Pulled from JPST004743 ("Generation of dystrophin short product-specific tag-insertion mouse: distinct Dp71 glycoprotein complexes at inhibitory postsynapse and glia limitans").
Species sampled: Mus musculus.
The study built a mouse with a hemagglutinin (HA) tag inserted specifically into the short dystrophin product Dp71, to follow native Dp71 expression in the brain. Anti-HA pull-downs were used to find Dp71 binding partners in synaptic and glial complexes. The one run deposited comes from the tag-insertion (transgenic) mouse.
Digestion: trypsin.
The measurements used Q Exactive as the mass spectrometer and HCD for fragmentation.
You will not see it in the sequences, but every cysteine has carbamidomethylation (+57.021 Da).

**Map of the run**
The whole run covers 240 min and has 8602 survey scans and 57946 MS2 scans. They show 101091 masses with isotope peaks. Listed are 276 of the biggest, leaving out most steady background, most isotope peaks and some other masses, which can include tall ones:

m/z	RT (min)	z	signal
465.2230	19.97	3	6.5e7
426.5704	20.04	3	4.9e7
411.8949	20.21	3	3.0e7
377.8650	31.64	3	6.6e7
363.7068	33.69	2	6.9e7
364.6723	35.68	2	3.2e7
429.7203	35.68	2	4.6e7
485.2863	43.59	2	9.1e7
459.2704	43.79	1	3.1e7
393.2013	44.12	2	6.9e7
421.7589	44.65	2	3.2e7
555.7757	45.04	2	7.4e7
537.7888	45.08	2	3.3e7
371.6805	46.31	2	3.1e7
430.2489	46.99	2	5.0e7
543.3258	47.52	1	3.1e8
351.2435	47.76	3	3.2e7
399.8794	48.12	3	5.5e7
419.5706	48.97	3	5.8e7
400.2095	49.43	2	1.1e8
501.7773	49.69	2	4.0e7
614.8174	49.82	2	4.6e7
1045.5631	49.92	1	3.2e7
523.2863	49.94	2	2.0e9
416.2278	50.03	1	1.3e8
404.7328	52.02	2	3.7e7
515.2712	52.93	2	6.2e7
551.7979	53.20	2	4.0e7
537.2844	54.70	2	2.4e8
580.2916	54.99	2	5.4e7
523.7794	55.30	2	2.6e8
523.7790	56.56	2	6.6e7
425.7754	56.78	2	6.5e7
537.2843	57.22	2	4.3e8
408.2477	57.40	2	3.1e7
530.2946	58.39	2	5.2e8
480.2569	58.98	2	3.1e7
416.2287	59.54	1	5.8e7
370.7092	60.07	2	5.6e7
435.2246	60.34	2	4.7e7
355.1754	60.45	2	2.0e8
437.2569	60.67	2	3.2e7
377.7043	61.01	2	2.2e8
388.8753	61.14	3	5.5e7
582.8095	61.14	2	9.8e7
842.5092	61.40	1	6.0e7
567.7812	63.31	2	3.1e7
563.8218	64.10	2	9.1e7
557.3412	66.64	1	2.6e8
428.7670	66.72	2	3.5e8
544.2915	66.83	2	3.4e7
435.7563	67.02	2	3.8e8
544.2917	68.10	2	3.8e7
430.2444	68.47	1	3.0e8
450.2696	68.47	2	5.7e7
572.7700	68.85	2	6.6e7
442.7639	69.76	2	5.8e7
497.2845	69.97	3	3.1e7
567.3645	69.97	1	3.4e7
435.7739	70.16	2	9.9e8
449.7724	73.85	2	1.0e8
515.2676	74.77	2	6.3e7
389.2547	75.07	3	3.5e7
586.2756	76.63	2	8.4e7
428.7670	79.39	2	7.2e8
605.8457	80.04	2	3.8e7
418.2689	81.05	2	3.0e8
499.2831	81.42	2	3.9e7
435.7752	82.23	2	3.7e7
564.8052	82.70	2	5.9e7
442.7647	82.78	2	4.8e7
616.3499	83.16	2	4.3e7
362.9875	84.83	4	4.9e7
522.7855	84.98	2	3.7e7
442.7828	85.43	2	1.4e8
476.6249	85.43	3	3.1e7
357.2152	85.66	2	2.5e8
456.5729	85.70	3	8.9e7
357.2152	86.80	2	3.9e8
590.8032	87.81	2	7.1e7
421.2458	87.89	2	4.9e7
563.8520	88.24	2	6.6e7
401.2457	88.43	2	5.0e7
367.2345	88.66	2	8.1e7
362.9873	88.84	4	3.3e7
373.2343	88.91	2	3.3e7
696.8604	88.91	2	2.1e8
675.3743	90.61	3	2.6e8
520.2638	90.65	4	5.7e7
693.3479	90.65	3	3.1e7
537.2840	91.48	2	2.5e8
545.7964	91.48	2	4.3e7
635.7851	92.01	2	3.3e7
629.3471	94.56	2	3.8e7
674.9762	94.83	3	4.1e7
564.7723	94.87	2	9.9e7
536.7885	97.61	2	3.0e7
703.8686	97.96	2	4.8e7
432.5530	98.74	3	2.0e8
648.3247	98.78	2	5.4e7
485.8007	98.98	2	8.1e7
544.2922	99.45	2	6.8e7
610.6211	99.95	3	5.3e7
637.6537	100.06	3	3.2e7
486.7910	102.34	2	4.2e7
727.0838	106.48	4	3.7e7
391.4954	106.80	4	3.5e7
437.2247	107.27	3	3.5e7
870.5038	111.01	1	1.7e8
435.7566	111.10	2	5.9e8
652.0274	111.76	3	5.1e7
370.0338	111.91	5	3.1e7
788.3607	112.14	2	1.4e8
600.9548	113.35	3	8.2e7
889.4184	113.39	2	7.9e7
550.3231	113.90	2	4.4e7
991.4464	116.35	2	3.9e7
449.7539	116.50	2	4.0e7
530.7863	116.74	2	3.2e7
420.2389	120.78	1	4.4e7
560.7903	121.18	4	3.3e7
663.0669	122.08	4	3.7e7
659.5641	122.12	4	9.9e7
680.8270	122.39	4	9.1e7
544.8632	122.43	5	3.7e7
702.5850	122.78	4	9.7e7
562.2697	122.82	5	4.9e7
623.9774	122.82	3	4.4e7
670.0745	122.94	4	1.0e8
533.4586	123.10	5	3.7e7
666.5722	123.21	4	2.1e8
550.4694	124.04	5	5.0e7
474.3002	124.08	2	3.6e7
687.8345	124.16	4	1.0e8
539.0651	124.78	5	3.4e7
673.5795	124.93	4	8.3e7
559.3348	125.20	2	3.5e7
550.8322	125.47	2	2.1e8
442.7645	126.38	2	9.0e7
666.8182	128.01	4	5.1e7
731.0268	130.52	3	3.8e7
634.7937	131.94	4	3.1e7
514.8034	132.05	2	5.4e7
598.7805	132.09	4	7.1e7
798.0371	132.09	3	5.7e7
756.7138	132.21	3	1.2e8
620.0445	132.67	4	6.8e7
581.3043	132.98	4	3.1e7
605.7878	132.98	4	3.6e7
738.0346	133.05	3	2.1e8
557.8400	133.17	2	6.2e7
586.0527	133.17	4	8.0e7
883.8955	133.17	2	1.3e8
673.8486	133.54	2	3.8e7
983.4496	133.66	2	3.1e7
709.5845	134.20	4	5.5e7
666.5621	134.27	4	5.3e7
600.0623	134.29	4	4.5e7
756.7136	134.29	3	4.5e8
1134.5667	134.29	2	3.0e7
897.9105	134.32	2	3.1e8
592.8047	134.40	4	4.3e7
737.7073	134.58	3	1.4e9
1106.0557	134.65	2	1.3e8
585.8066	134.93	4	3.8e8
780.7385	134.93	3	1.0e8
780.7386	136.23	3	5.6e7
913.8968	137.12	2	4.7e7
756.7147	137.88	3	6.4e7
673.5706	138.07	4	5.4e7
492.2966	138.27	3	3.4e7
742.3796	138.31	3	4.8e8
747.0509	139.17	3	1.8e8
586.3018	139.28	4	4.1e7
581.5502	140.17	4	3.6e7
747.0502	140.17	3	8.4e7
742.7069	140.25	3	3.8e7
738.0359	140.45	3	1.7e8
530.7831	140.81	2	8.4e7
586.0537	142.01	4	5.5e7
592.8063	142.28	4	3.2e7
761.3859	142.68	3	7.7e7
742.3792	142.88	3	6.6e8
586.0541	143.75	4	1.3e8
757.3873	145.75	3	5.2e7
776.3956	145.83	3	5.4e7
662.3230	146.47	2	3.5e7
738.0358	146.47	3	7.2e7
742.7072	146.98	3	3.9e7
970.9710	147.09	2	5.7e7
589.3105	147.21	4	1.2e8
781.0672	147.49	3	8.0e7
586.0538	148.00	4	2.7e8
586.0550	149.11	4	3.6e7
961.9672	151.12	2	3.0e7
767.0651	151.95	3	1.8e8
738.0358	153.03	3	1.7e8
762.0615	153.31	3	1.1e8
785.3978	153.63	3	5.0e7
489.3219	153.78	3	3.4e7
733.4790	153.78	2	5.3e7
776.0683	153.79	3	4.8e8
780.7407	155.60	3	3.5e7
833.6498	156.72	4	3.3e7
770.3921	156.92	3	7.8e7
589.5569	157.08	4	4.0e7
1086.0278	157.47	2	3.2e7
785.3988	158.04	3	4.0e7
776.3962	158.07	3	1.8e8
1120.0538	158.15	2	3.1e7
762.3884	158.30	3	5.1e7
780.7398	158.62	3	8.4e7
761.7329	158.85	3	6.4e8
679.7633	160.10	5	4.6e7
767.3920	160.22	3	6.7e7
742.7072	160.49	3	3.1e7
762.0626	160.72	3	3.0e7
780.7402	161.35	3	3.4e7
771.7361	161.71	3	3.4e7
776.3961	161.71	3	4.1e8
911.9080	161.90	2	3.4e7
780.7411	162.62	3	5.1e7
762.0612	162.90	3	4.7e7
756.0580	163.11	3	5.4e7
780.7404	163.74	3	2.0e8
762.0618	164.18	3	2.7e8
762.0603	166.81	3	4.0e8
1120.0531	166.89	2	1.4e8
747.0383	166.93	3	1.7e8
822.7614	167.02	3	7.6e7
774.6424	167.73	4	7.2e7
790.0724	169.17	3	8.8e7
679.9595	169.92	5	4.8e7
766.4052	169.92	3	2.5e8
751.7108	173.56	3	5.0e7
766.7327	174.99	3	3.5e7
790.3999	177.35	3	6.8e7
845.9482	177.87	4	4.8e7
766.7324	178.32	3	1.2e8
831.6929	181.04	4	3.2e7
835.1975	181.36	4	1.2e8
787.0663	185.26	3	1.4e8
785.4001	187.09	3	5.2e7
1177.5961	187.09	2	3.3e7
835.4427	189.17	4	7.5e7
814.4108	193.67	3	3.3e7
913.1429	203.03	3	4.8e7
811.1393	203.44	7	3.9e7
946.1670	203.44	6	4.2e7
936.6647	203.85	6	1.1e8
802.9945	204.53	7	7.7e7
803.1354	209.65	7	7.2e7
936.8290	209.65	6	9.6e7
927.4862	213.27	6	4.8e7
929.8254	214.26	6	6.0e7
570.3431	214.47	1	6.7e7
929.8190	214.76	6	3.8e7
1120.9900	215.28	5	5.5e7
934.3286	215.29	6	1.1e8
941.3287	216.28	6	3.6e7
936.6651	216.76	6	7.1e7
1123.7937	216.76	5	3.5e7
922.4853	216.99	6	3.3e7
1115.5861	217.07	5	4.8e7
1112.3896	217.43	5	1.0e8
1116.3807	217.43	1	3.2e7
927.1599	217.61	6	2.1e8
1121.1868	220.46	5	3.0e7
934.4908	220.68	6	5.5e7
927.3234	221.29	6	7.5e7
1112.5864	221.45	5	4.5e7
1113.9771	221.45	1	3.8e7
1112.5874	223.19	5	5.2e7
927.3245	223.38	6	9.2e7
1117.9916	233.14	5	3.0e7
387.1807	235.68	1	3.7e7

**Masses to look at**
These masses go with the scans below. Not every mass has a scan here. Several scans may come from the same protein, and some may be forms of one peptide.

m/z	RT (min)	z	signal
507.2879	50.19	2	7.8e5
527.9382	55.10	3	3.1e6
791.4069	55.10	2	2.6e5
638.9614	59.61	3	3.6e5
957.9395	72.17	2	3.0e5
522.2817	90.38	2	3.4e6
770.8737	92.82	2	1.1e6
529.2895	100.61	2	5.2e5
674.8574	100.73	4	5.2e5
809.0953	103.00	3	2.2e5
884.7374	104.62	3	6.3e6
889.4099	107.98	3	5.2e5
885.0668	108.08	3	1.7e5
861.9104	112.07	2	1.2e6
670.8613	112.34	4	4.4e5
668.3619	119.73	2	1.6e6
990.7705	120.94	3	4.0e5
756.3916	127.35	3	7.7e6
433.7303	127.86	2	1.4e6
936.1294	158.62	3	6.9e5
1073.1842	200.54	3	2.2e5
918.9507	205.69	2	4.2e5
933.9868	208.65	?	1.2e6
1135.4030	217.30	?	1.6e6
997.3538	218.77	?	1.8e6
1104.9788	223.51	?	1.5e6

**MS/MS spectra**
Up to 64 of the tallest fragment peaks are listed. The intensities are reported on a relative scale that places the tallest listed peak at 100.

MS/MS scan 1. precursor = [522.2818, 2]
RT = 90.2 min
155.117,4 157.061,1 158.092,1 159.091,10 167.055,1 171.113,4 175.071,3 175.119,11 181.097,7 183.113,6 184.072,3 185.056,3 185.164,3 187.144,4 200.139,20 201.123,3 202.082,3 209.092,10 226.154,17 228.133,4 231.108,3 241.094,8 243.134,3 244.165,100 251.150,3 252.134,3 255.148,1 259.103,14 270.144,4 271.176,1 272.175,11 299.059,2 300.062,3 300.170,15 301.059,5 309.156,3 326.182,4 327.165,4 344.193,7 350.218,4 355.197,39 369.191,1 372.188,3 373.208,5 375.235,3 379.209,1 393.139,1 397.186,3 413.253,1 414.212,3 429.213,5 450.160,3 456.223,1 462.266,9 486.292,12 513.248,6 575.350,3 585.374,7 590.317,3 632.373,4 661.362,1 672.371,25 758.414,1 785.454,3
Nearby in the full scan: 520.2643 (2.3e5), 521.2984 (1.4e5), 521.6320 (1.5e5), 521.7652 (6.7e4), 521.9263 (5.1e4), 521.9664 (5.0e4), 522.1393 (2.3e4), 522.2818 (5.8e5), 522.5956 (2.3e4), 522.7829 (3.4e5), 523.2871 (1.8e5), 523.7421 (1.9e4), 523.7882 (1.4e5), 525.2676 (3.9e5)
Peak labels: 244.165 [y2 +PK] | 373.208 [y3 +E] | 486.292 [y4 +L] | 672.371 [y5 +W] | 785.454 [y6 +I] | 259.103 [b3 +GSN] | 372.188 [b4 +I] | 226.154 [y2-H2O] | 355.197 [y3-H2O] | 241.094 [b3-H2O] | 231.108 [a3] | 344.193 [a4] | 184.072 [internal SN-H2O] | 200.139 [internal NI-CO] | 202.082 [internal SN] | 228.133 [internal NI] | 243.134 [internal LE] | 272.175 [internal IW-CO] | 300.170 [internal IW] | 413.253 [internal IWL] | 414.212 [internal NIW] | 429.213 [internal WLE] | 159.091 [imm(W)]
Top hit: GSNIWLEPK (99%)
Protein: Rab11 family-interacting protein 5 (Rab11fip5, Q6ZQ33)

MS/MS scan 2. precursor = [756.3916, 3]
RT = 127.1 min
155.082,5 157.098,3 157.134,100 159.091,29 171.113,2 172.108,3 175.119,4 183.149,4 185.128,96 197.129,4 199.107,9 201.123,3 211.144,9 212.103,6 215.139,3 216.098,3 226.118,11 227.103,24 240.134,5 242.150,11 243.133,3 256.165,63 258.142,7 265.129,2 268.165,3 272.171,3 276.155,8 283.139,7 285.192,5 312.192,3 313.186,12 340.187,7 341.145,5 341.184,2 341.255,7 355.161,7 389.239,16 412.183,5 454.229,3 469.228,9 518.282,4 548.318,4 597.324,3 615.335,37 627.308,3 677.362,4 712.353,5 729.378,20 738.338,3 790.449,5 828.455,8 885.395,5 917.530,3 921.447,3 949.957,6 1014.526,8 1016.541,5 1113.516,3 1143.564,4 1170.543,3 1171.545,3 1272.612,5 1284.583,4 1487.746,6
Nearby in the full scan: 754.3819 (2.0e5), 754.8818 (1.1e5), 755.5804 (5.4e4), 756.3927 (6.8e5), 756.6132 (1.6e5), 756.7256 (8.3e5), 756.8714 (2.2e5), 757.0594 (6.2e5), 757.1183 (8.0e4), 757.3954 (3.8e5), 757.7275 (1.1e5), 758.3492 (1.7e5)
Peak labels: 276.155 [y2 +EK] | 389.239 [y3 +L] | 518.282 [y4 +E] | 615.335 [y5 +P] | 729.378 [y6 +N] | 1014.526 [y8 +WV] | 1143.564 [y9 +E] | 1272.612 [y10 +E] | 1487.746 [y12 +SK] | 921.447 [y15(2+) +PQE] | 949.957 [y16(2+) +G] | 185.128 [b2 +AL] | 256.165 [b3 +A] | 258.142 [y2-H2O] | 597.324 [y5-H2O] | 712.353 [y6-NH3] | 157.134 [a2] | 155.082 [internal GP] | 171.113 [internal IG] | 199.107 [internal PE-CO] | 212.103 [internal NP] | 215.139 [internal EL-CO] | 226.118 [internal PQ] | 227.103 [internal PE] | 242.150 [internal AIG] | 243.133 [internal EL] | 268.165 [internal IGP] | 283.139 [internal GPQ] | 340.187 [internal PEL] | 341.145 [internal NPE] | 355.161 [internal PQE] | 412.183 [internal GPQE] | 454.229 [internal NPEL] | 469.228 [internal PELE] | 159.091 [imm(W)]
Top hit: ALAIGPQESKEEWVNPELEK (99%)
Protein: Rab11 family-interacting protein 5 (Rab11fip5, Q6ZQ33)

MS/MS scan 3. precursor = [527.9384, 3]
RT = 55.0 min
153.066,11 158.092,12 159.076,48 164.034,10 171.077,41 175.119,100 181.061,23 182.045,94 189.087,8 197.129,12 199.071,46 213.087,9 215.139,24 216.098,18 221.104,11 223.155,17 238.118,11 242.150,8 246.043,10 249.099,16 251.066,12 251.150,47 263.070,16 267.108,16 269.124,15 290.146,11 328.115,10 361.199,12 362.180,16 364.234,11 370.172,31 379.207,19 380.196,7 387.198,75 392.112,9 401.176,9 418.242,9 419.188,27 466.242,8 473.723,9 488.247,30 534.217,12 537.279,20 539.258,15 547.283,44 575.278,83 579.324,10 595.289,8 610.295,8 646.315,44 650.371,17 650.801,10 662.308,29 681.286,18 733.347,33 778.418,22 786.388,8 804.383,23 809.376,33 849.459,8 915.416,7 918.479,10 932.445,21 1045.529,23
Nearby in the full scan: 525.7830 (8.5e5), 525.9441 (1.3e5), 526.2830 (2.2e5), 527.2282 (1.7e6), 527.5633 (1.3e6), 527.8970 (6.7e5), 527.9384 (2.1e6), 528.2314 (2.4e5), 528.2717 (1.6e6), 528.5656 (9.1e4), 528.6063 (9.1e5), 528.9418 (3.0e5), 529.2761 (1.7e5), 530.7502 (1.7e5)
Peak labels: 175.119 [y1 +R] | 290.146 [y2 +D] | 387.198 [y3 +P] | 488.247 [y4 +T] | 575.278 [y5 +S] | 646.315 [y6 +A] | 733.347 [y7 +S] | 804.383 [y8 +A] | 932.445 [y9 +Q] | 1045.529 [y10 +L] | 159.076 [b2 +AS] | 537.279 [b5 +QLH] | 778.418 [b7 +LQ] | 849.459 [b8 +A] | 158.092 [y1-NH3] | 370.172 [y3-NH3] | 915.416 [y9-NH3] | 269.124 [b3-H2O] | 918.479 [b9-H2O] | 171.077 [internal ST-H2O] | 189.087 [internal ST] | 213.087 [internal PD] | 216.098 [internal SQ] | 223.155 [internal LH-CO] | 242.150 [internal QL] | 251.150 [internal LH] | 364.234 [internal LHL] | 379.207 [internal QLH] | 466.242 [internal SQLH]
Top hit: ASQLHLQASASTPDR (99%)
Protein: Rab11 family-interacting protein 5 (Rab11fip5, Q6ZQ33)

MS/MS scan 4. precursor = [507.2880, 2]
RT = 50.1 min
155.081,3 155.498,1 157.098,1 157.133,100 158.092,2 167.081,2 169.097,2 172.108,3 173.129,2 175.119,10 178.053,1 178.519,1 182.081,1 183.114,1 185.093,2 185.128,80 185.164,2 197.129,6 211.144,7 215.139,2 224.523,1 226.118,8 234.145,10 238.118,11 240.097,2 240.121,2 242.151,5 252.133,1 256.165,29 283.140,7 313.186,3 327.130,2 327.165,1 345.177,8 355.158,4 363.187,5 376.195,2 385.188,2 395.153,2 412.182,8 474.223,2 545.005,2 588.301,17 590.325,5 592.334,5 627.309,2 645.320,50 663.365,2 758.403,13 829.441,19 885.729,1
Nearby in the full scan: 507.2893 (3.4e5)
Peak labels: 234.145 [y2 +SK] | 363.187 [y3 +E] | 588.301 [y5 +PQ] | 645.320 [y6 +G] | 758.403 [y7 +I] | 829.441 [y8 +A] | 185.128 [b2 +AL] | 256.165 [b3 +A] | 345.177 [y3-H2O] | 474.223 [y4-NH3] | 627.309 [y6-H2O] | 157.133 [a2] | 155.081 [internal GP] | 226.118 [internal PQ] | 242.151 [internal AIG] | 283.140 [internal GPQ] | 355.158 [internal PQE] | 412.182 [internal GPQE]
Top hit: ALAIGPQESK (99%)
Protein: Rab11 family-interacting protein 5 (Rab11fip5, Q6ZQ33)

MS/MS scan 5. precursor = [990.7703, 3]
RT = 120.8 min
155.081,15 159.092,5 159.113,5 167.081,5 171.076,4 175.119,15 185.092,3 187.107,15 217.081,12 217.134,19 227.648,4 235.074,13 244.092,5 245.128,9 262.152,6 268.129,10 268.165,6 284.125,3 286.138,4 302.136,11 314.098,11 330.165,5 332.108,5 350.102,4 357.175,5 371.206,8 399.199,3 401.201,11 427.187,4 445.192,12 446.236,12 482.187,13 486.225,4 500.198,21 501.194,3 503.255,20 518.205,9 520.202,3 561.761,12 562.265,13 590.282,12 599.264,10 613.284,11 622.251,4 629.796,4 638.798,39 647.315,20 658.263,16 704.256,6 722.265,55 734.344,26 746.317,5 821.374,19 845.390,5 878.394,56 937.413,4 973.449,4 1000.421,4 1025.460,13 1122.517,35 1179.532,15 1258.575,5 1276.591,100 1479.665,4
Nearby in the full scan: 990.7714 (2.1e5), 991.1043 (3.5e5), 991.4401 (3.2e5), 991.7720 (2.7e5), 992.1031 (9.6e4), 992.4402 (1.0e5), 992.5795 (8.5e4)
Peak labels: 175.119 [y1 +R] | 262.152 [y2 +S] | 446.236 [y4 +PS] | 503.255 [y5 +G] | 590.282 [y6 +S] | 647.315 [y7 +G] | 734.344 [y8 +S] | 821.374 [y9 +S] | 878.394 [y10 +G] | 1025.460 [y11 +F] | 1122.517 [y12 +P] | 561.761 [y12(2+)] | 1179.532 [y13 +G] | 1276.591 [y14 +P] | 638.798 [y14(2+)] | 187.107 [b2 +VS] | 401.201 [b4 +VD] | 845.390 [b8] | 973.449 [b9 +Q] | 1258.575 [b12 +PST] | 245.128 [y2-NH3] | 486.225 [y5-NH3] | 629.796 [y14-H2O(2+)] | 268.165 [b3-H2O] | 599.264 [b6-H2O] | 159.113 [a2] | 155.081 [internal PG] | 167.081 [internal PS-H2O] | 185.092 [internal PS] | 217.081 [internal SE] | 235.074 [internal SM[Oxidation]] | 244.092 [internal DQ] | 268.129 [internal PST-H2O] | 284.125 [internal SVD-H2O] | 286.138 [internal PST] | 302.136 [internal SVD] | 314.098 [internal DSE-H2O] | 330.165 [internal SEL] | 332.108 [internal DSE] | 350.102 [internal M[Oxidation]SD] | 357.175 [internal LDQ] | 399.199 [internal PGPF] | 445.192 [internal DSEL] | 562.265 [y12(2+) iso1]
Top hit: VSVDSELDQPSTSM[Oxidation]SDPGPFGSSGSGPSSR (99%)
Protein: Rab11 family-interacting protein 5 (Rab11fip5, Q6ZQ33)

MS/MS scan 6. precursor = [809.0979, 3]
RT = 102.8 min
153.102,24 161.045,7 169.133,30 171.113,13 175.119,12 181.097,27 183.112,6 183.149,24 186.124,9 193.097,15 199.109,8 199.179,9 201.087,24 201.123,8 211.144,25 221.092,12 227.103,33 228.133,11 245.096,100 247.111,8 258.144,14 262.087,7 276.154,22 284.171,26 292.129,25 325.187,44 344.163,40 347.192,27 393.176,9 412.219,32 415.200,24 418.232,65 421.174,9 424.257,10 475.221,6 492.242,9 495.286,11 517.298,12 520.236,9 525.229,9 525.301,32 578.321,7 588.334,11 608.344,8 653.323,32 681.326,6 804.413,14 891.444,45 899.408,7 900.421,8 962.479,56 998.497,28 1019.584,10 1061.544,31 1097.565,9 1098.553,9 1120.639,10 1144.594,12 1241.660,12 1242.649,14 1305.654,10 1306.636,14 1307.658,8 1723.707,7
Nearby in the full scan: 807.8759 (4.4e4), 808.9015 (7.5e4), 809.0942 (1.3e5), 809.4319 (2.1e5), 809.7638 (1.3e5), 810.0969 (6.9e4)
Peak labels: 276.154 [y2 +EK] | 347.192 [y3 +A] | 418.232 [y4 +A] | 517.298 [y5 +V] | 588.334 [y6 +A] | 804.413 [y8 +SE] | 891.444 [y9 +S] | 962.479 [y10 +A] | 1061.544 [y11 +V] | 1305.654 [y13 +PM[Oxidation]] | 653.323 [y13(2+)] | 211.144 [b2 +LP] | 525.301 [b5 +EGK] | 1019.584 [b10] | 1120.639 [b11 +T] | 258.144 [y2-H2O] | 183.149 [a2] | 325.187 [internal PVQ] | 344.163 [internal PM[Oxidation]V] | 412.219 [internal PEGK] | 415.200 [internal PM[Oxidation]VA] | 424.257 [internal PVQV] | 608.344 [internal PEGKPV]
Top hit: LPEGKPVQVATPM[Oxidation]VASSEAVAAEK (99%)
Protein: Rab11 family-interacting protein 5 (Rab11fip5, Q6ZQ33)

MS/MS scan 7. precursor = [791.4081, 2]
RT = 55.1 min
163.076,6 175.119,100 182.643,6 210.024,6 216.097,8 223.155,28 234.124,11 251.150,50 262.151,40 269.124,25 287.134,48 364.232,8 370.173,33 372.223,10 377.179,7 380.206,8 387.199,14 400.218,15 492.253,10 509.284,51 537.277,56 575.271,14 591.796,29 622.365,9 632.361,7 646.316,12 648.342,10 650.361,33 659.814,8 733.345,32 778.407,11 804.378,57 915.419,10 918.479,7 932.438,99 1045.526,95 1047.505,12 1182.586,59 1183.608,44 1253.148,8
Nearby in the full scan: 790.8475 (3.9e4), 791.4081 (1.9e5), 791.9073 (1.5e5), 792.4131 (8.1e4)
The same neutral mass as scan 3, at another charge and at about the same time. Shared peaks include that scan's y1, y3, y5, y6, y7, y8, y9 and y10.
Peak labels: 175.119 [y1 +R] | 387.199 [y3 +PD] | 575.271 [y5 +ST] | 646.316 [y6 +A] | 733.345 [y7 +S] | 804.378 [y8 +A] | 932.438 [y9 +Q] | 1045.526 [y10 +L] | 1182.586 [y11 +H] | 591.796 [y11(2+)] | 648.342 [y12(2+) +L] | 287.134 [b3 +ASQ] | 400.218 [b4 +L] | 537.277 [b5 +H] | 650.361 [b6 +L] | 370.173 [y3-NH3] | 915.419 [y9-NH3] | 269.124 [b3-H2O] | 918.479 [b9-H2O] | 372.223 [a4] | 509.284 [a5] | 622.365 [a6] | 216.097 [internal SQ] | 223.155 [internal LH-CO] | 251.150 [internal LH] | 364.232 [internal LHL]
Top hit: ASQLHLQASASTPDR (99%)
Protein: Rab11 family-interacting protein 5 (Rab11fip5, Q6ZQ33)

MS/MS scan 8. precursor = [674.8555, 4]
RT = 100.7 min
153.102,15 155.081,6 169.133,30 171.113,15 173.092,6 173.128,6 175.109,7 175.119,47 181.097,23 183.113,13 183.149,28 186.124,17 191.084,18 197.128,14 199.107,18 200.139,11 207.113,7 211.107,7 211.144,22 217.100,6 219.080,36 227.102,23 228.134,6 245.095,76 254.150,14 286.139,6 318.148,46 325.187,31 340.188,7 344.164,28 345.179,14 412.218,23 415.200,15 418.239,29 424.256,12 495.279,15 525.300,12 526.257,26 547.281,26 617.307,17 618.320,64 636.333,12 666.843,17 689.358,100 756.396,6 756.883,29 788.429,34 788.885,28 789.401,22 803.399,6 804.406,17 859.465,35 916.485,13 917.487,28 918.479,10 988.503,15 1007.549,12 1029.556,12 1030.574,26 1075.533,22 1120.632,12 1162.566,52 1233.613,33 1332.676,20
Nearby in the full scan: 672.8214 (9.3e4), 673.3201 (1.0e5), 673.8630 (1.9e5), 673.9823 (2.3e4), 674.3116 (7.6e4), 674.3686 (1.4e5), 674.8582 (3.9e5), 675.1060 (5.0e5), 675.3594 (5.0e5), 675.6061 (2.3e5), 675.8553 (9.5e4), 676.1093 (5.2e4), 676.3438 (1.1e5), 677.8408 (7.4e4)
Against scan 6, the neutral mass is about 271.12 Da heavier. Shared peaks include scan 6's b2, b5 and b11. Moved by the same mass: that scan's y2 to 547.281 (y4 here), y3 to 618.320 (y5 here), y4 to 689.358 (y6 here), y5 to 788.429 (y7 here), y6 to 859.465 (y8 here).
Peak labels: 175.119 [y1 +R] | 418.239 [y3 +KD] | 547.281 [y4 +E] | 618.320 [y5 +A] | 689.358 [y6 +A] | 345.179 [y6(2+)] | 788.429 [y7 +V] | 859.465 [y8 +A] | 988.503 [y9 +E] | 1075.533 [y10 +S] | 1162.566 [y11 +S] | 1233.613 [y12 +A] | 617.307 [y12(2+)] | 1332.676 [y13 +V] | 666.843 [y13(2+)] | 788.885 [y15(2+) +PM[Oxidation]] | 526.257 [y15(3+)] | 211.144 [b2 +LP] | 340.188 [b3 +E] | 525.300 [b5 +GK] | 1120.632 [b11] | 756.883 [y15-CH4SO(2+)] | 254.150 [b5-H2O(2+)] | 183.149 [a2] | 155.081 [internal AT-H2O] | 169.133 [internal PV-CO] | 171.113 [internal VA] | 173.092 [internal AT] | 181.097 [internal TP-H2O] | 186.124 [internal GK] | 197.128 [internal PV] | 199.107 [internal TP] | 200.139 [internal VQ-CO] | 217.100 [internal PM[Oxidation]-CO] | 227.102 [internal PE] | 228.134 [internal VQ] | 245.095 [internal PM[Oxidation]] | 318.148 [internal M[Oxidation]VA] | 325.187 [internal PVQ] | 344.164 [internal PM[Oxidation]V] | 412.218 [internal PEGK] | 415.200 [internal PM[Oxidation]VA] | 424.256 [internal PVQV]
Top hit: LPEGKPVQVATPM[Oxidation]VASSEAVAAEKDR (99%)
Protein: Rab11 family-interacting protein 5 (Rab11fip5, Q6ZQ33)

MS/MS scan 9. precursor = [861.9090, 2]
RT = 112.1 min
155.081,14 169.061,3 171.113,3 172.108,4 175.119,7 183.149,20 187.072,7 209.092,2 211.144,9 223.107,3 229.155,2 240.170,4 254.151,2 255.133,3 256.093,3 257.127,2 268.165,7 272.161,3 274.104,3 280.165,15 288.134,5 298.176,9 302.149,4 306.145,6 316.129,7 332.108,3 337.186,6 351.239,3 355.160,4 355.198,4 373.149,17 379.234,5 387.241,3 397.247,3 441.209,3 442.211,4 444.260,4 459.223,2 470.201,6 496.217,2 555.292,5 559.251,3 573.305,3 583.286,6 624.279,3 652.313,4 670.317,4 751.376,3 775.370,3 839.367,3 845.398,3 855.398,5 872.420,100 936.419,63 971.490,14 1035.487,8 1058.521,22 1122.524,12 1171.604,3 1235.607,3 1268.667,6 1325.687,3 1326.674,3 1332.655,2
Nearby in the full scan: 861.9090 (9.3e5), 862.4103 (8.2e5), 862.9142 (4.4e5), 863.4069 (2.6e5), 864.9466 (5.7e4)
Peak labels: 175.119 [y1 +R] | 496.217 [y4 +SSM[Oxidation]] | 624.279 [y5 +Q] | 839.367 [y7 +SQ] | 936.419 [y8 +P] | 1035.487 [y9 +V] | 1122.524 [y10 +S] | 1235.607 [y11 +L] | 1332.655 [y12 +P] | 187.072 [b2 +EG] | 971.490 [b10] | 775.370 [y7-CH4SO] | 872.420 [y8-CH4SO] | 1058.521 [y10-CH4SO] | 1171.604 [y11-CH4SO] | 1268.667 [y12-CH4SO] | 1325.687 [y13-CH4SO] | 169.061 [b2-H2O] | 316.129 [b3-H2O] | 373.149 [b4-H2O] | 470.201 [b5-H2O] | 583.286 [b6-H2O] | 670.317 [b7-H2O] | 306.145 [a3] | 268.165 [internal GPL] | 280.165 [internal PLS-H2O] | 298.176 [internal PLS] | 302.149 [internal FGP] | 355.198 [internal GPLS] | 397.247 [internal PLSV] | 441.209 [internal PSQQ]
Top hit: EGFGPLSVPSQQSSM[Oxidation]R (99%)
Protein: Rab11 family-interacting protein 5 (Rab11fip5, Q6ZQ33)

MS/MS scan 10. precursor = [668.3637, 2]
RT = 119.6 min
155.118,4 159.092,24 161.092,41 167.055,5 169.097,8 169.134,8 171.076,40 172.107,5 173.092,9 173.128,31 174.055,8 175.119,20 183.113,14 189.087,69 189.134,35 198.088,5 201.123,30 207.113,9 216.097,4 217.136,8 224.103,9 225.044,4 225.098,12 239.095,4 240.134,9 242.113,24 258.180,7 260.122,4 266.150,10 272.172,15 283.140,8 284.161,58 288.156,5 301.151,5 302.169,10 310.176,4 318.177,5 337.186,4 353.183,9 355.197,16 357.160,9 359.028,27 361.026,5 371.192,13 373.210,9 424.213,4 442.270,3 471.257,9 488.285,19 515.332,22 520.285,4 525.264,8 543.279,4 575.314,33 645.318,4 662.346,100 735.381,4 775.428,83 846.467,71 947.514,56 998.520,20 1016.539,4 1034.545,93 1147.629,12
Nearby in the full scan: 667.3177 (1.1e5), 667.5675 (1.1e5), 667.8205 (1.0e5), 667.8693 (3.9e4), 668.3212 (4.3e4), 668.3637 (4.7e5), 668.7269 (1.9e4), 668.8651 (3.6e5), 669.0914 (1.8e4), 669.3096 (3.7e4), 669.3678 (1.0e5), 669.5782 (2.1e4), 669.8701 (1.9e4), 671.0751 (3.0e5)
Peak labels: 189.134 [y1 +R[Methyl]] | 318.177 [y2 +E] | 488.285 [y4 +GL] | 575.314 [y5 +S] | 662.346 [y6 +S] | 775.428 [y7 +L] | 846.467 [y8 +A] | 947.514 [y9 +T] | 1034.545 [y10 +S] | 1147.629 [y11 +L] | 189.087 [b2 +TS] | 302.169 [b3 +L] | 172.107 [y1-NH3] | 301.151 [y2-NH3] | 471.257 [y4-NH3] | 645.318 [y6-NH3] | 1016.539 [y10-H2O] | 171.076 [b2-H2O] | 284.161 [b3-H2O] | 371.192 [b4-H2O] | 543.279 [b6-H2O] | 161.092 [a2] | 173.092 [internal TA] | 173.128 [internal SL-CO] | 183.113 [internal SL-H2O] | 201.123 [internal SL] | 242.113 [internal STA-H2O] | 260.122 [internal STA] | 288.156 [internal SLS] | 373.210 [internal LSTA]
Top hit: TSLSTALSSGLER[Methyl] (70%) or TSLSTALSSGLE[Methyl]R (20%)
Localization is not certain.
Protein: Rab11 family-interacting protein 5 (Rab11fip5, Q6ZQ33)

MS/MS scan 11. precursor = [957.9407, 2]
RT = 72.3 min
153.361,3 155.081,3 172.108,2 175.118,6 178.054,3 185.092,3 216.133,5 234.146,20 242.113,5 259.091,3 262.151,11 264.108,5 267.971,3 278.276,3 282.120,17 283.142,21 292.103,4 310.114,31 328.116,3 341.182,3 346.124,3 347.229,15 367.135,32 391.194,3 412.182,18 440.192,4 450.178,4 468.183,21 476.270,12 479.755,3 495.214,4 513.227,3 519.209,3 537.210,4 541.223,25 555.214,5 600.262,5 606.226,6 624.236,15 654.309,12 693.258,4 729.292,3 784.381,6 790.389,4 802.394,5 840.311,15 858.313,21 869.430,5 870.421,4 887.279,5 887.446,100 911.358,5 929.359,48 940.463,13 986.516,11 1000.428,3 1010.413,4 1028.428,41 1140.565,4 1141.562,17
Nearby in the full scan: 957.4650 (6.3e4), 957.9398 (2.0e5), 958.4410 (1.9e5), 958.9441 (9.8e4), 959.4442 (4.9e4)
Peak labels: 234.146 [y2 +SK] | 347.229 [y3 +L] | 476.270 [y4 +E] | 790.389 [y7 +GQE] | 887.446 [y8 +P] | 986.516 [y9 +V] | 310.114 [b3 +[Formyl]-GSH] | 367.135 [b4 +G] | 468.183 [b5 +T] | 555.214 [b6 +S] | 858.313 [b9 +SSE] | 929.359 [b10 +A] | 1028.428 [b11 +V] | 216.133 [y2-H2O] | 869.430 [y8-H2O] | 870.421 [y8-NH3] | 292.103 [b3-H2O] | 450.178 [b5-H2O] | 537.210 [b6-H2O] | 624.236 [b7-H2O] | 840.311 [b9-H2O] | 911.358 [b10-H2O] | 1010.413 [b11-H2O] | 282.120 [a3] | 440.192 [a5] | 1000.428 [a11] | 155.081 [internal PG] | 259.091 [internal EE] | 283.142 [internal PGQ] | 412.182 [internal PGQE] | 541.223 [internal PGQEE] | 654.309 [internal PGQEEL]
Top hit: [Formyl]-GSHGTSSSEAVPGQEELSK (85%)
Protein: Rab11 family-interacting protein 5 (Rab11fip5, Q6ZQ33)

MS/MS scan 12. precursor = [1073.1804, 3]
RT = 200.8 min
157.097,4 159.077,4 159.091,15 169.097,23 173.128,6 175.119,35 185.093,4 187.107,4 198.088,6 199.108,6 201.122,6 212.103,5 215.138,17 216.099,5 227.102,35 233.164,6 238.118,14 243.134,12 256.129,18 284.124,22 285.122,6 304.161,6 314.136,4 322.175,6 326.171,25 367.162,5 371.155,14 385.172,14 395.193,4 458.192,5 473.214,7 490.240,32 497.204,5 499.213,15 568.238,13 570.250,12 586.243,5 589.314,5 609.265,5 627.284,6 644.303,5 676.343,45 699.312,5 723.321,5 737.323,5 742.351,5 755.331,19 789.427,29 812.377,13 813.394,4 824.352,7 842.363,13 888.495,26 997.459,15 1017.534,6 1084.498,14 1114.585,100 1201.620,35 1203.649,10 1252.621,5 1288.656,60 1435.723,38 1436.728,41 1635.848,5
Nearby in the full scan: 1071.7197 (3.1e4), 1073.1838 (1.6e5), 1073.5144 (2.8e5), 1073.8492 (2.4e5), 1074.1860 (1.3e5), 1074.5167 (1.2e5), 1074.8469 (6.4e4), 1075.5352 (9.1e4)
Peak labels: 175.119 [y1 +R] | 304.161 [y2 +E] | 490.240 [y3 +W] | 589.314 [y4 +V] | 676.343 [y5 +S] | 789.427 [y6 +L] | 888.495 [y7 +V] | 1017.534 [y8 +E] | 1114.585 [y9 +P] | 1201.620 [y10 +S] | 1288.656 [y11 +S] | 1435.723 [y12 +F] | 1635.848 [y14 +SL] | 243.134 [b2 +EL] | 812.377 [b9] | 997.459 [b11 +GQ] | 1084.498 [b12 +S] | 473.214 [y3-NH3] | 322.175 [b3-H2O] | 215.138 [a2] | 157.097 [internal SP-CO] | 159.077 [internal AS] | 169.097 [internal PA] | 173.128 [internal SL-CO] | 185.093 [internal SP] | 187.107 [internal SV] | 198.088 [internal QS-H2O] | 199.108 [internal PE-CO] | 201.122 [internal SL] | 216.099 [internal QS] | 227.102 [internal PE] | 238.118 [internal PAS-H2O] | 256.129 [internal PAS] | 284.124 [internal PAD] | 314.136 [internal SPE] | 326.171 [internal PEV] | 371.155 [internal SPAD] | 385.172 [internal PASE] | 499.213 [internal PASEGG] | 159.091 [imm(W)] | 1436.728 [y12 iso1]
Top hit: ELPASEGGAGQSPADSGASLFSSPEVLSVWER (99%)
Protein: Rab11 family-interacting protein 5 (Rab11fip5, Q6ZQ33)

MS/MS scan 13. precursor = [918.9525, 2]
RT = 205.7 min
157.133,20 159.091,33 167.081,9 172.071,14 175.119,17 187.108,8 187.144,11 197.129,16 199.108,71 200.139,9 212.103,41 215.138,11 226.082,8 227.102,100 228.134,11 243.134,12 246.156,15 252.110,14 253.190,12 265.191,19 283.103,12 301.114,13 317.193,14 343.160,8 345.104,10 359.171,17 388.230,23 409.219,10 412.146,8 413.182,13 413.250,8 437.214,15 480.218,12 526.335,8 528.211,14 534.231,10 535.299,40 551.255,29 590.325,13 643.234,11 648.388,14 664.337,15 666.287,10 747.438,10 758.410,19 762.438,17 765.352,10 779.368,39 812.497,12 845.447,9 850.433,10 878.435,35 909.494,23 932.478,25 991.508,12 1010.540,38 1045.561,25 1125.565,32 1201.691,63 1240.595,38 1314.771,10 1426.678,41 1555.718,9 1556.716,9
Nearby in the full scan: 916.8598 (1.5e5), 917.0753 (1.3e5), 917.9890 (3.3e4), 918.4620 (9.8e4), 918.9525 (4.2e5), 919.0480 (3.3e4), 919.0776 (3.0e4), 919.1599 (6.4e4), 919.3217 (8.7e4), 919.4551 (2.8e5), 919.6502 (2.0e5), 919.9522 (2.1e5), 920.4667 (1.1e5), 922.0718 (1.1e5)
Peak labels: 246.156 [y2 +GR[Methyl]] | 317.193 [y3 +A] | 388.230 [y4 +A] | 535.299 [y5 +F] | 648.388 [y6 +I] | 909.494 [y8 +FN] | 1010.540 [y9 +T] | 1125.565 [y10 +D] | 1240.595 [y11 +D] | 1426.678 [y12 +W] | 1555.718 [y13 +E] | 157.133 [a2] | 413.182 [internal PEW] | 528.211 [internal PEWD] | 643.234 [internal PEWDD] | 159.091 [imm(W)] | 1556.716 [y13 iso1]
Top hit: ALPEWDDTFNIFAAGR[Methyl] (55%)
Protein: Rab11 family-interacting protein 5 (Rab11fip5, Q6ZQ33), if the peptide is right

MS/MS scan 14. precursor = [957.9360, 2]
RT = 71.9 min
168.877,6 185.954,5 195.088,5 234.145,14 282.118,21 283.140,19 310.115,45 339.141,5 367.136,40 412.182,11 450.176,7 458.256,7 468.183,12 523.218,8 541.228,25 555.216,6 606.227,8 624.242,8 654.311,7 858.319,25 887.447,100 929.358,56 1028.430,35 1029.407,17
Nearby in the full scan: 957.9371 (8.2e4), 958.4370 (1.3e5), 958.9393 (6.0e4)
Peak labels: 234.145 [y2 +SK] | 887.447 [y8] | 310.115 [b3 +[Formyl]-GSH] | 367.136 [b4 +G] | 468.183 [b5 +T] | 555.216 [b6 +S] | 858.319 [b9 +SSE] | 929.358 [b10 +A] | 1028.430 [b11 +V] | 458.256 [y4-H2O] | 450.176 [b5-H2O] | 624.242 [b7-H2O] | 282.118 [a3] | 339.141 [a4] | 195.088 [internal HG] | 283.140 [internal PGQ] | 412.182 [internal PGQE] | 541.228 [internal PGQEE] | 654.311 [internal PGQEEL]
Top hit: [Formyl]-GSHGTSSSEAVPGQEELSK (35%)
Protein: Rab11 family-interacting protein 5 (Rab11fip5, Q6ZQ33), if the peptide is right

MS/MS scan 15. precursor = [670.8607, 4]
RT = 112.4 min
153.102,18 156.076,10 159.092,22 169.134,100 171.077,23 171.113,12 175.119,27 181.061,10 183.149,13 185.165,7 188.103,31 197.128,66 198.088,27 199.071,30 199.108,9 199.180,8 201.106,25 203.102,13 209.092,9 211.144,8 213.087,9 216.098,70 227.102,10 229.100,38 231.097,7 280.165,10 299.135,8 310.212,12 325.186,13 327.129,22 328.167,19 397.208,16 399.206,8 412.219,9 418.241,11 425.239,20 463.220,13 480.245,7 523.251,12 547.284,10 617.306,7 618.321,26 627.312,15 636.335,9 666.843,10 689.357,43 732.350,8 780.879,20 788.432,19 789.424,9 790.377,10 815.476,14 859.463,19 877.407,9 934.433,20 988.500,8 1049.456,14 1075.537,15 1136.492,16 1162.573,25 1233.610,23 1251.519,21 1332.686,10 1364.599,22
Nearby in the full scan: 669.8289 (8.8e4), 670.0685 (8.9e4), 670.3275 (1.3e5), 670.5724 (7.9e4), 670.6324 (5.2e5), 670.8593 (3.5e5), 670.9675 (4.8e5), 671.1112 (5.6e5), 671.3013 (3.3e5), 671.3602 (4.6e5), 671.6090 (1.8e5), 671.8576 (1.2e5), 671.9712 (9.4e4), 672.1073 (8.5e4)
Compared with scan 8, this peptide measures about 15.98 Da lighter. Recurring here: that scan's y8, y9, y10, y11, y12, y12(2+), y13 and y13(2+). Shifted by that mass, divided by the ion's charge: scan 8's y15(2+) to 780.879.
Peak labels: 175.119 [y1 +R] | 418.241 [y3 +KD] | 547.284 [y4 +E] | 618.321 [y5 +A] | 689.357 [y6 +A] | 788.432 [y7 +V] | 859.463 [y8 +A] | 988.500 [y9 +E] | 1075.537 [y10 +S] | 1162.573 [y11 +S] | 1233.610 [y12 +A] | 617.306 [y12(2+)] | 1332.686 [y13 +V] | 666.843 [y13(2+)] | 780.879 [y15(2+) +PM] | 211.144 [b2 +LP] | 397.208 [b4 +EG] | 183.149 [a2] | 325.186 [internal PVQ] | 328.167 [internal PMV] | 399.206 [internal PMVA] | 412.219 [internal PEGK]
Top hit: LPEGKPVQVATPMVASSEAVAAEKDR (90%)
Protein: Rab11 family-interacting protein 5 (Rab11fip5, Q6ZQ33)

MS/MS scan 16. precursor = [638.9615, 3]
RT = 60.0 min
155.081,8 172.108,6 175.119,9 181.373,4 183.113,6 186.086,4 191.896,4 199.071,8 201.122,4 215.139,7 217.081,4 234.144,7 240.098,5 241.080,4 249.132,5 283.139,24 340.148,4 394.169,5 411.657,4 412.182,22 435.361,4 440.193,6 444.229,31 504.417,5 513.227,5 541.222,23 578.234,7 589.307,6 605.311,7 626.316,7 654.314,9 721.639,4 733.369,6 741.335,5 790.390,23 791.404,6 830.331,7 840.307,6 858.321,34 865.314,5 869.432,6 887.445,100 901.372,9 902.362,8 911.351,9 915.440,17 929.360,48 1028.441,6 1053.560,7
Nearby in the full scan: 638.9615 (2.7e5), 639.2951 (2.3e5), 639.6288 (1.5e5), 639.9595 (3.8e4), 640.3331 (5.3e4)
Peak labels: 234.144 [y2 +SK] | 605.311 [y5 +EEL] | 733.369 [y6 +Q] | 790.390 [y7 +G] | 887.445 [y8 +P] | 444.229 [y8(2+)] | 440.193 [b5] | 858.321 [b9] | 929.360 [b10 +A] | 1028.441 [b11 +V] | 869.432 [y8-H2O] | 840.307 [b9-H2O] | 911.351 [b10-H2O] | 830.331 [a9] | 155.081 [internal PG] | 183.113 [internal LS-H2O] | 186.086 [internal GQ] | 199.071 [internal SE-H2O] | 201.122 [internal LS] | 217.081 [internal SE] | 283.139 [internal PGQ] | 412.182 [internal PGQE] | 541.222 [internal PGQEE]
Top hit: GSHGTSS[Formyl]SEAVPGQEELSK (10%) or GSHGTSSS[Formyl]EAVPGQEELSK (10%) or GSHGTS[Formyl]SSEAVPGQEELSK (10%)
Localization is not certain.
Protein: Rab11 family-interacting protein 5 (Rab11fip5, Q6ZQ33), if the peptide is right

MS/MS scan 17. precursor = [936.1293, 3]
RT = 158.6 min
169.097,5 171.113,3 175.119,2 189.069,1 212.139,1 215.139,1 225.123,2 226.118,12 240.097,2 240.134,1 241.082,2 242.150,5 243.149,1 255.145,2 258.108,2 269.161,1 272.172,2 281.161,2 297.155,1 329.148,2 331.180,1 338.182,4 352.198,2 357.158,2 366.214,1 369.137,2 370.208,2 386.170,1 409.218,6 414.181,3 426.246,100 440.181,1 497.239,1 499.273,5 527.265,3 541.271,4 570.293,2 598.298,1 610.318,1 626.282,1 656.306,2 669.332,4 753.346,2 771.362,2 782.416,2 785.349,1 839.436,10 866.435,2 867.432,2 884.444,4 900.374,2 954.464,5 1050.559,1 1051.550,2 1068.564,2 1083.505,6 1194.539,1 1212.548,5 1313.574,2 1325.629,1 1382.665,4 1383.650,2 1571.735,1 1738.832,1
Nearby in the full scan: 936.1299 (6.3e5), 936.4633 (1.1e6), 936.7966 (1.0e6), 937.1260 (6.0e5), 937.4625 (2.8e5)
Peak labels: 175.119 [y1 +R] | 272.172 [y2 +P] | 426.246 [y4 +PG] | 541.271 [y5 +D] | 669.332 [y6 +Q] | 782.416 [y7 +L] | 839.436 [y8 +G] | 954.464 [y9 +D] | 1083.505 [y10 +E] | 1212.548 [y11 +E] | 1325.629 [y12 +L] | 1382.665 [y13 +G] | 242.150 [b2 +LQ] | 370.208 [b3 +Q] | 570.293 [b5 +EA] | 771.362 [b8 +GSG] | 884.444 [b9 +I] | 1068.564 [b11 +LA] | 255.145 [y2-NH3] | 409.218 [y4-NH3] | 1194.539 [y11-H2O] | 225.123 [b2-NH3] | 352.198 [b3-H2O] | 753.346 [b8-H2O] | 866.435 [b9-H2O] | 1050.559 [b11-H2O] | 1051.550 [b11-NH3] | 169.097 [internal AP] | 171.113 [internal GI] | 189.069 [internal GM] | 226.118 [internal PAG] | 240.097 [internal QE-H2O] | 240.134 [internal APA] | 258.108 [internal QE] | 297.155 [internal APAG] | 329.148 [internal QEA] | 357.158 [internal PAGM] | 414.181 [internal PAGMG] | 527.265 [internal PAGMGL] | 867.432 [b9-H2O iso1]
Top hit: LQQEAGSGILAPAGMGLEEDGLQDPGPR (99%)
Protein: Rab11 family-interacting protein 5 (Rab11fip5, Q6ZQ33)

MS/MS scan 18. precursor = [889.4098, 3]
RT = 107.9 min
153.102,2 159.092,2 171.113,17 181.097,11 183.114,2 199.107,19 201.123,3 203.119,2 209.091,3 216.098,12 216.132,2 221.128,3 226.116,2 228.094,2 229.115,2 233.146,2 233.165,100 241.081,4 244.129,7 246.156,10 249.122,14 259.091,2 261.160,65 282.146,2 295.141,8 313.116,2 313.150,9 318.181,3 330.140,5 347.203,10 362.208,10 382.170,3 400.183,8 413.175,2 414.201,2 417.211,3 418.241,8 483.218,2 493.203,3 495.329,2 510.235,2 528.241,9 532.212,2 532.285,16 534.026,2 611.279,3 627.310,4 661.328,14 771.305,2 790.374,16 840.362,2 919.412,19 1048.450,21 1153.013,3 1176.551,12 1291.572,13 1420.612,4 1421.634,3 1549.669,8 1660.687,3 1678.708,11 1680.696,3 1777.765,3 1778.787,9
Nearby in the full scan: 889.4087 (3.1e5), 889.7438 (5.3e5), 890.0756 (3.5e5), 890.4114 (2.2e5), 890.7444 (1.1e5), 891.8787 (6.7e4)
Peak labels: 246.156 [y2 +GR[Methyl]] | 347.203 [y3 +T] | 418.241 [y4 +A] | 532.285 [y5 +N] | 661.328 [y6 +E] | 790.374 [y7 +E] | 919.412 [y8 +E] | 1048.450 [y9 +E] | 1176.551 [y10 +K] | 1291.572 [y11 +D] | 1420.612 [y12 +E] | 1549.669 [y13 +E] | 1678.708 [y14 +E] | 1777.765 [y15 +V] | 1153.013 [y20(2+)] | 261.160 [b2 +LF] | 362.208 [b3 +T] | 1660.687 [y14-H2O] | 233.165 [a2] | 171.113 [internal TP-CO] | 181.097 [internal TP-H2O] | 199.107 [internal TP] | 216.098 [internal TN] | 216.132 [internal DK-CO] | 221.128 [internal FT-CO] | 241.081 [internal EE-H2O] | 244.129 [internal DK] | 249.122 [internal FT] | 259.091 [internal EE] | 295.141 [internal PTN-H2O] | 313.150 [internal PTN] | 330.140 [internal NSQ] | 400.183 [internal PTNS] | 414.201 [internal TPTN] | 528.241 [internal PTNSQ] | 627.310 [internal PTNSQV]
Top hit: LFTPTNSQVEEEDKEEEENATGR[Methyl] (90%)
Protein: Rab11 family-interacting protein 5 (Rab11fip5, Q6ZQ33)

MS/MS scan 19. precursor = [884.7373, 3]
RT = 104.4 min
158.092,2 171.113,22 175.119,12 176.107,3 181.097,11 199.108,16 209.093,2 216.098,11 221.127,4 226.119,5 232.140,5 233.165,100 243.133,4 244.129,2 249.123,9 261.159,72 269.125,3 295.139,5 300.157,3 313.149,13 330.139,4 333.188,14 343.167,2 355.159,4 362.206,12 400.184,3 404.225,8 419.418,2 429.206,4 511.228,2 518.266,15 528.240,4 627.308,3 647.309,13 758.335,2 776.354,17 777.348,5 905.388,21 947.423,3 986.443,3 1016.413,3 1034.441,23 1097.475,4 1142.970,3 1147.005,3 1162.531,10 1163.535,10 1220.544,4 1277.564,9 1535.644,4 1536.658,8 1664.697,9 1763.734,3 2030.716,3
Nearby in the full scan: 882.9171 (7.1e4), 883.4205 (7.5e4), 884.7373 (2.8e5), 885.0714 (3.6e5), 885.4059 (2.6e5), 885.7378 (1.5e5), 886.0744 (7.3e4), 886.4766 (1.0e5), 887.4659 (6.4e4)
Against scan 18, this peptide measures about 14.02 Da lighter. The peaks in common include that scan's b2 and b3. Shifted by that mass: scan 18's y2 to 232.140, y3 to 333.188, y4 to 404.225, y5 to 518.266, y6 to 647.309.
Peak labels: 175.119 [y1 +R] | 232.140 [y2 +G] | 333.188 [y3 +T] | 404.225 [y4 +A] | 518.266 [y5 +N] | 647.309 [y6 +E] | 776.354 [y7 +E] | 905.388 [y8 +E] | 1034.441 [y9 +E] | 1162.531 [y10 +K] | 1277.564 [y11 +D] | 1535.644 [y13 +EE] | 1664.697 [y14 +E] | 1763.734 [y15 +V] | 1097.475 [y19(2+)] | 261.159 [b2 +LF] | 362.206 [b3 +T] | 158.092 [y1-NH3] | 758.335 [y7-H2O] | 1016.413 [y9-H2O] | 233.165 [a2] | 171.113 [internal TP-CO] | 181.097 [internal TP-H2O] | 199.108 [internal TP] | 216.098 [internal TN] | 221.127 [internal FT-CO] | 244.129 [internal DK] | 249.123 [internal FT] | 295.139 [internal PTN-H2O] | 300.157 [internal TPT] | 313.149 [internal PTN] | 330.139 [internal NSQ] | 400.184 [internal PTNS] | 429.206 [internal NSQV] | 528.240 [internal PTNSQ] | 627.308 [internal PTNSQV] | 1163.535 [y10 iso1]
Top hit: LFTPTNSQVEEEDKEEEENATGR (99%)
Protein: Rab11 family-interacting protein 5 (Rab11fip5, Q6ZQ33)

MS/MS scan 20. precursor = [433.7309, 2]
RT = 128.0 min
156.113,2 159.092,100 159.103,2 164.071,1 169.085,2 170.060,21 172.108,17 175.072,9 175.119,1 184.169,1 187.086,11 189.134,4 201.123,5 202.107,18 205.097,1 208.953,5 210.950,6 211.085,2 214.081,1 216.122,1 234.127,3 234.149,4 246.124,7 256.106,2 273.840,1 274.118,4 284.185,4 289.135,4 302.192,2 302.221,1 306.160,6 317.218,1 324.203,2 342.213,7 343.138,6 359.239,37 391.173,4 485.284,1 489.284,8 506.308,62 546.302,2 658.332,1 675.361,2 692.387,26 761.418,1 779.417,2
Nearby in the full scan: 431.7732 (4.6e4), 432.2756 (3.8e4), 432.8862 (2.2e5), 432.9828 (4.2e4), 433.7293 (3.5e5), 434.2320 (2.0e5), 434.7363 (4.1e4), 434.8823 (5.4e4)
Peak labels: 189.134 [y1 +R[Methyl]] | 302.221 [y2 +L] | 359.239 [y3 +G] | 506.308 [y4 +F] | 692.387 [y5 +W] | 779.417 [y6 +S] | 175.072 [b2 +SS] | 172.108 [y1-NH3] | 342.213 [y3-NH3] | 489.284 [y4-NH3] | 675.361 [y5-NH3] | 343.138 [b3-H2O] | 205.097 [internal FG] | 246.124 [internal SW-CO] | 256.106 [internal SW-H2O] | 274.118 [internal SW] | 391.173 [internal WFG] | 159.092 [imm(W)]
Top hit: SSWFGLR[Methyl] (90%)
Protein: Rab11 family-interacting protein 5 (Rab11fip5, Q6ZQ33)

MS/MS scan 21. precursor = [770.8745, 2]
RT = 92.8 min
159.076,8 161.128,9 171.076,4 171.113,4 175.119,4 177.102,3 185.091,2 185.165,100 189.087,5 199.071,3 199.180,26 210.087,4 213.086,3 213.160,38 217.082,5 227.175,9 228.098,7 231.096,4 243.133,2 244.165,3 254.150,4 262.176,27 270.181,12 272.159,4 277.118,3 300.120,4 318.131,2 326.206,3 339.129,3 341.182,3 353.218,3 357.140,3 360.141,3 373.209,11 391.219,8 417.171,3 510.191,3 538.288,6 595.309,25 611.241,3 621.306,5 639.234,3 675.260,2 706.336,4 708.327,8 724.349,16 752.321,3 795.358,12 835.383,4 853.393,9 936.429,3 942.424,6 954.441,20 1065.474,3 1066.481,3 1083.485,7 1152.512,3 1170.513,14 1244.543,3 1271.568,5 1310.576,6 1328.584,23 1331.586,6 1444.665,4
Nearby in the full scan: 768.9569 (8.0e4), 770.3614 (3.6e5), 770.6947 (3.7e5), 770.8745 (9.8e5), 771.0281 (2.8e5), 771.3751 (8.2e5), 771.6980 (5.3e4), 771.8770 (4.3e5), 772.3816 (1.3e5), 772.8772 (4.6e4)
Peak labels: -
Top hit: unidentified

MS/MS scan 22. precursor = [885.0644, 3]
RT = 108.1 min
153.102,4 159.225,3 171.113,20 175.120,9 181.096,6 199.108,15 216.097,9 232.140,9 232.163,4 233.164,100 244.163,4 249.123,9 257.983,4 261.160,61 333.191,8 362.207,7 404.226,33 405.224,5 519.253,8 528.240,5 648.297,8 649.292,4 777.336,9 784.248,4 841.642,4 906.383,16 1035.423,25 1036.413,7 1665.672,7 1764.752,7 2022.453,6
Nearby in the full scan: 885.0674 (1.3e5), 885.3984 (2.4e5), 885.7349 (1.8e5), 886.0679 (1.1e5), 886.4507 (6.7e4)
Relative to scan 19, the neutral mass is about 0.98 Da heavier. Recurring here: that scan's b2, b3, y1, y2, y3 and y4. Moved by the same mass: that scan's y5 to 519.253, y6 to 648.297, y7 to 777.336, y8 to 906.383, y9 to 1035.423.
Peak labels: 175.120 [y1 +R] | 232.140 [y2 +G] | 333.191 [y3 +T] | 404.226 [y4 +A] | 519.253 [y5 +N[Deamidated]] | 648.297 [y6 +E] | 777.336 [y7 +E] | 906.383 [y8 +E] | 1035.423 [y9 +E] | 1665.672 [y14] | 1764.752 [y15 +V] | 261.160 [b2 +LF] | 362.207 [b3 +T] | 233.164 [a2] | 171.113 [internal TP-CO] | 181.096 [internal TP-H2O] | 199.108 [internal TP] | 216.097 [internal TN] | 249.123 [internal FT] | 528.240 [internal PTNSQ]
Top hit: LFTPTNSQVEEEDKEEEEN[Deamidated]ATGR (99%)
Protein: Rab11 family-interacting protein 5 (Rab11fip5, Q6ZQ33)

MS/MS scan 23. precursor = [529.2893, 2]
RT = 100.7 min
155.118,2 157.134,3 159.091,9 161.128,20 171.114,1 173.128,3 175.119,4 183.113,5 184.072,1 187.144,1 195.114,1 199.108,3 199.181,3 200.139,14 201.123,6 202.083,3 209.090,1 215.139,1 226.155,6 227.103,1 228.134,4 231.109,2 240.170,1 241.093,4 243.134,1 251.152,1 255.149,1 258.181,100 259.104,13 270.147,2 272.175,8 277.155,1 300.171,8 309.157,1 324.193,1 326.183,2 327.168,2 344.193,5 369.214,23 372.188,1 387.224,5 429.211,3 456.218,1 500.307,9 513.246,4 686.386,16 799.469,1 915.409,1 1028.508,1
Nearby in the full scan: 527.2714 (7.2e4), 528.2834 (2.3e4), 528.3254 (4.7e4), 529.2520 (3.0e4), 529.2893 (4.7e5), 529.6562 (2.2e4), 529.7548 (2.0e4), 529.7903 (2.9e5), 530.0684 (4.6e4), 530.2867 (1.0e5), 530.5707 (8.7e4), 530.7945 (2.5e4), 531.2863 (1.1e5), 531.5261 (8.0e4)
Peak labels: -
Top hit: unidentified

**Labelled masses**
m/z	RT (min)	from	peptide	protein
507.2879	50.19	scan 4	ALAIGPQESK	Rab11fip5
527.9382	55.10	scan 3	ASQLHLQASASTPDR	Rab11fip5
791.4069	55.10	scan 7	ASQLHLQASASTPDR	Rab11fip5
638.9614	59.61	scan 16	GSHGTSS[Formyl]SEAVPGQEELSK (only a guess)	Rab11fip5, if the peptide is right
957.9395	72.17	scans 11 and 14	[Formyl]-GSHGTSSSEAVPGQEELSK	Rab11fip5
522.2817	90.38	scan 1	GSNIWLEPK	Rab11fip5
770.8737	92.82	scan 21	not assigned	-
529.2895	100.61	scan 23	not assigned	-
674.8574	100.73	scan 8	LPEGKPVQVATPM[Oxidation]VASSEAVAAEKDR	Rab11fip5
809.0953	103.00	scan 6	LPEGKPVQVATPM[Oxidation]VASSEAVAAEK	Rab11fip5
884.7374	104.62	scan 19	LFTPTNSQVEEEDKEEEENATGR	Rab11fip5
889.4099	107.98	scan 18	LFTPTNSQVEEEDKEEEENATGR[Methyl]	Rab11fip5
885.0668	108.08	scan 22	LFTPTNSQVEEEDKEEEEN[Deamidated]ATGR	Rab11fip5
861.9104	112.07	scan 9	EGFGPLSVPSQQSSM[Oxidation]R	Rab11fip5
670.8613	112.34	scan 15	LPEGKPVQVATPMVASSEAVAAEKDR	Rab11fip5
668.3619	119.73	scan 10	TSLSTALSSGLER[Methyl] (site uncertain)	Rab11fip5
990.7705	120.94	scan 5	VSVDSELDQPSTSM[Oxidation]SDPGPFGSSGSGPSSR	Rab11fip5
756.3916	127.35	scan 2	ALAIGPQESKEEWVNPELEK	Rab11fip5
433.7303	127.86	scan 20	SSWFGLR[Methyl]	Rab11fip5
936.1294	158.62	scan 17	LQQEAGSGILAPAGMGLEEDGLQDPGPR	Rab11fip5
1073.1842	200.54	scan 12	ELPASEGGAGQSPADSGASLFSSPEVLSVWER	Rab11fip5
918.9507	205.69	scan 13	ALPEWDDTFNIFAAGR[Methyl] (uncertain)	Rab11fip5, if the peptide is right
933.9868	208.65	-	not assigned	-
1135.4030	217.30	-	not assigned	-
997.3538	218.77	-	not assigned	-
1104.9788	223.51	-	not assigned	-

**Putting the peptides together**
- Scans 1, 2, 3, 4, 5, 6, 7, 8, 9, 10, 11, 12, 15, 17, 18, 19, 20 and 22: 14 peptides of Rab11 family-interacting protein 5 (Rab11fip5, Q6ZQ33). These scans cover residues 425-443, 459-484, 534-540, 681-708, 727-812, 919-941, 957-976, 1054-1069 and 1246-1258 of its 1353 residues. Scans 13, 14 and 16 may belong here too.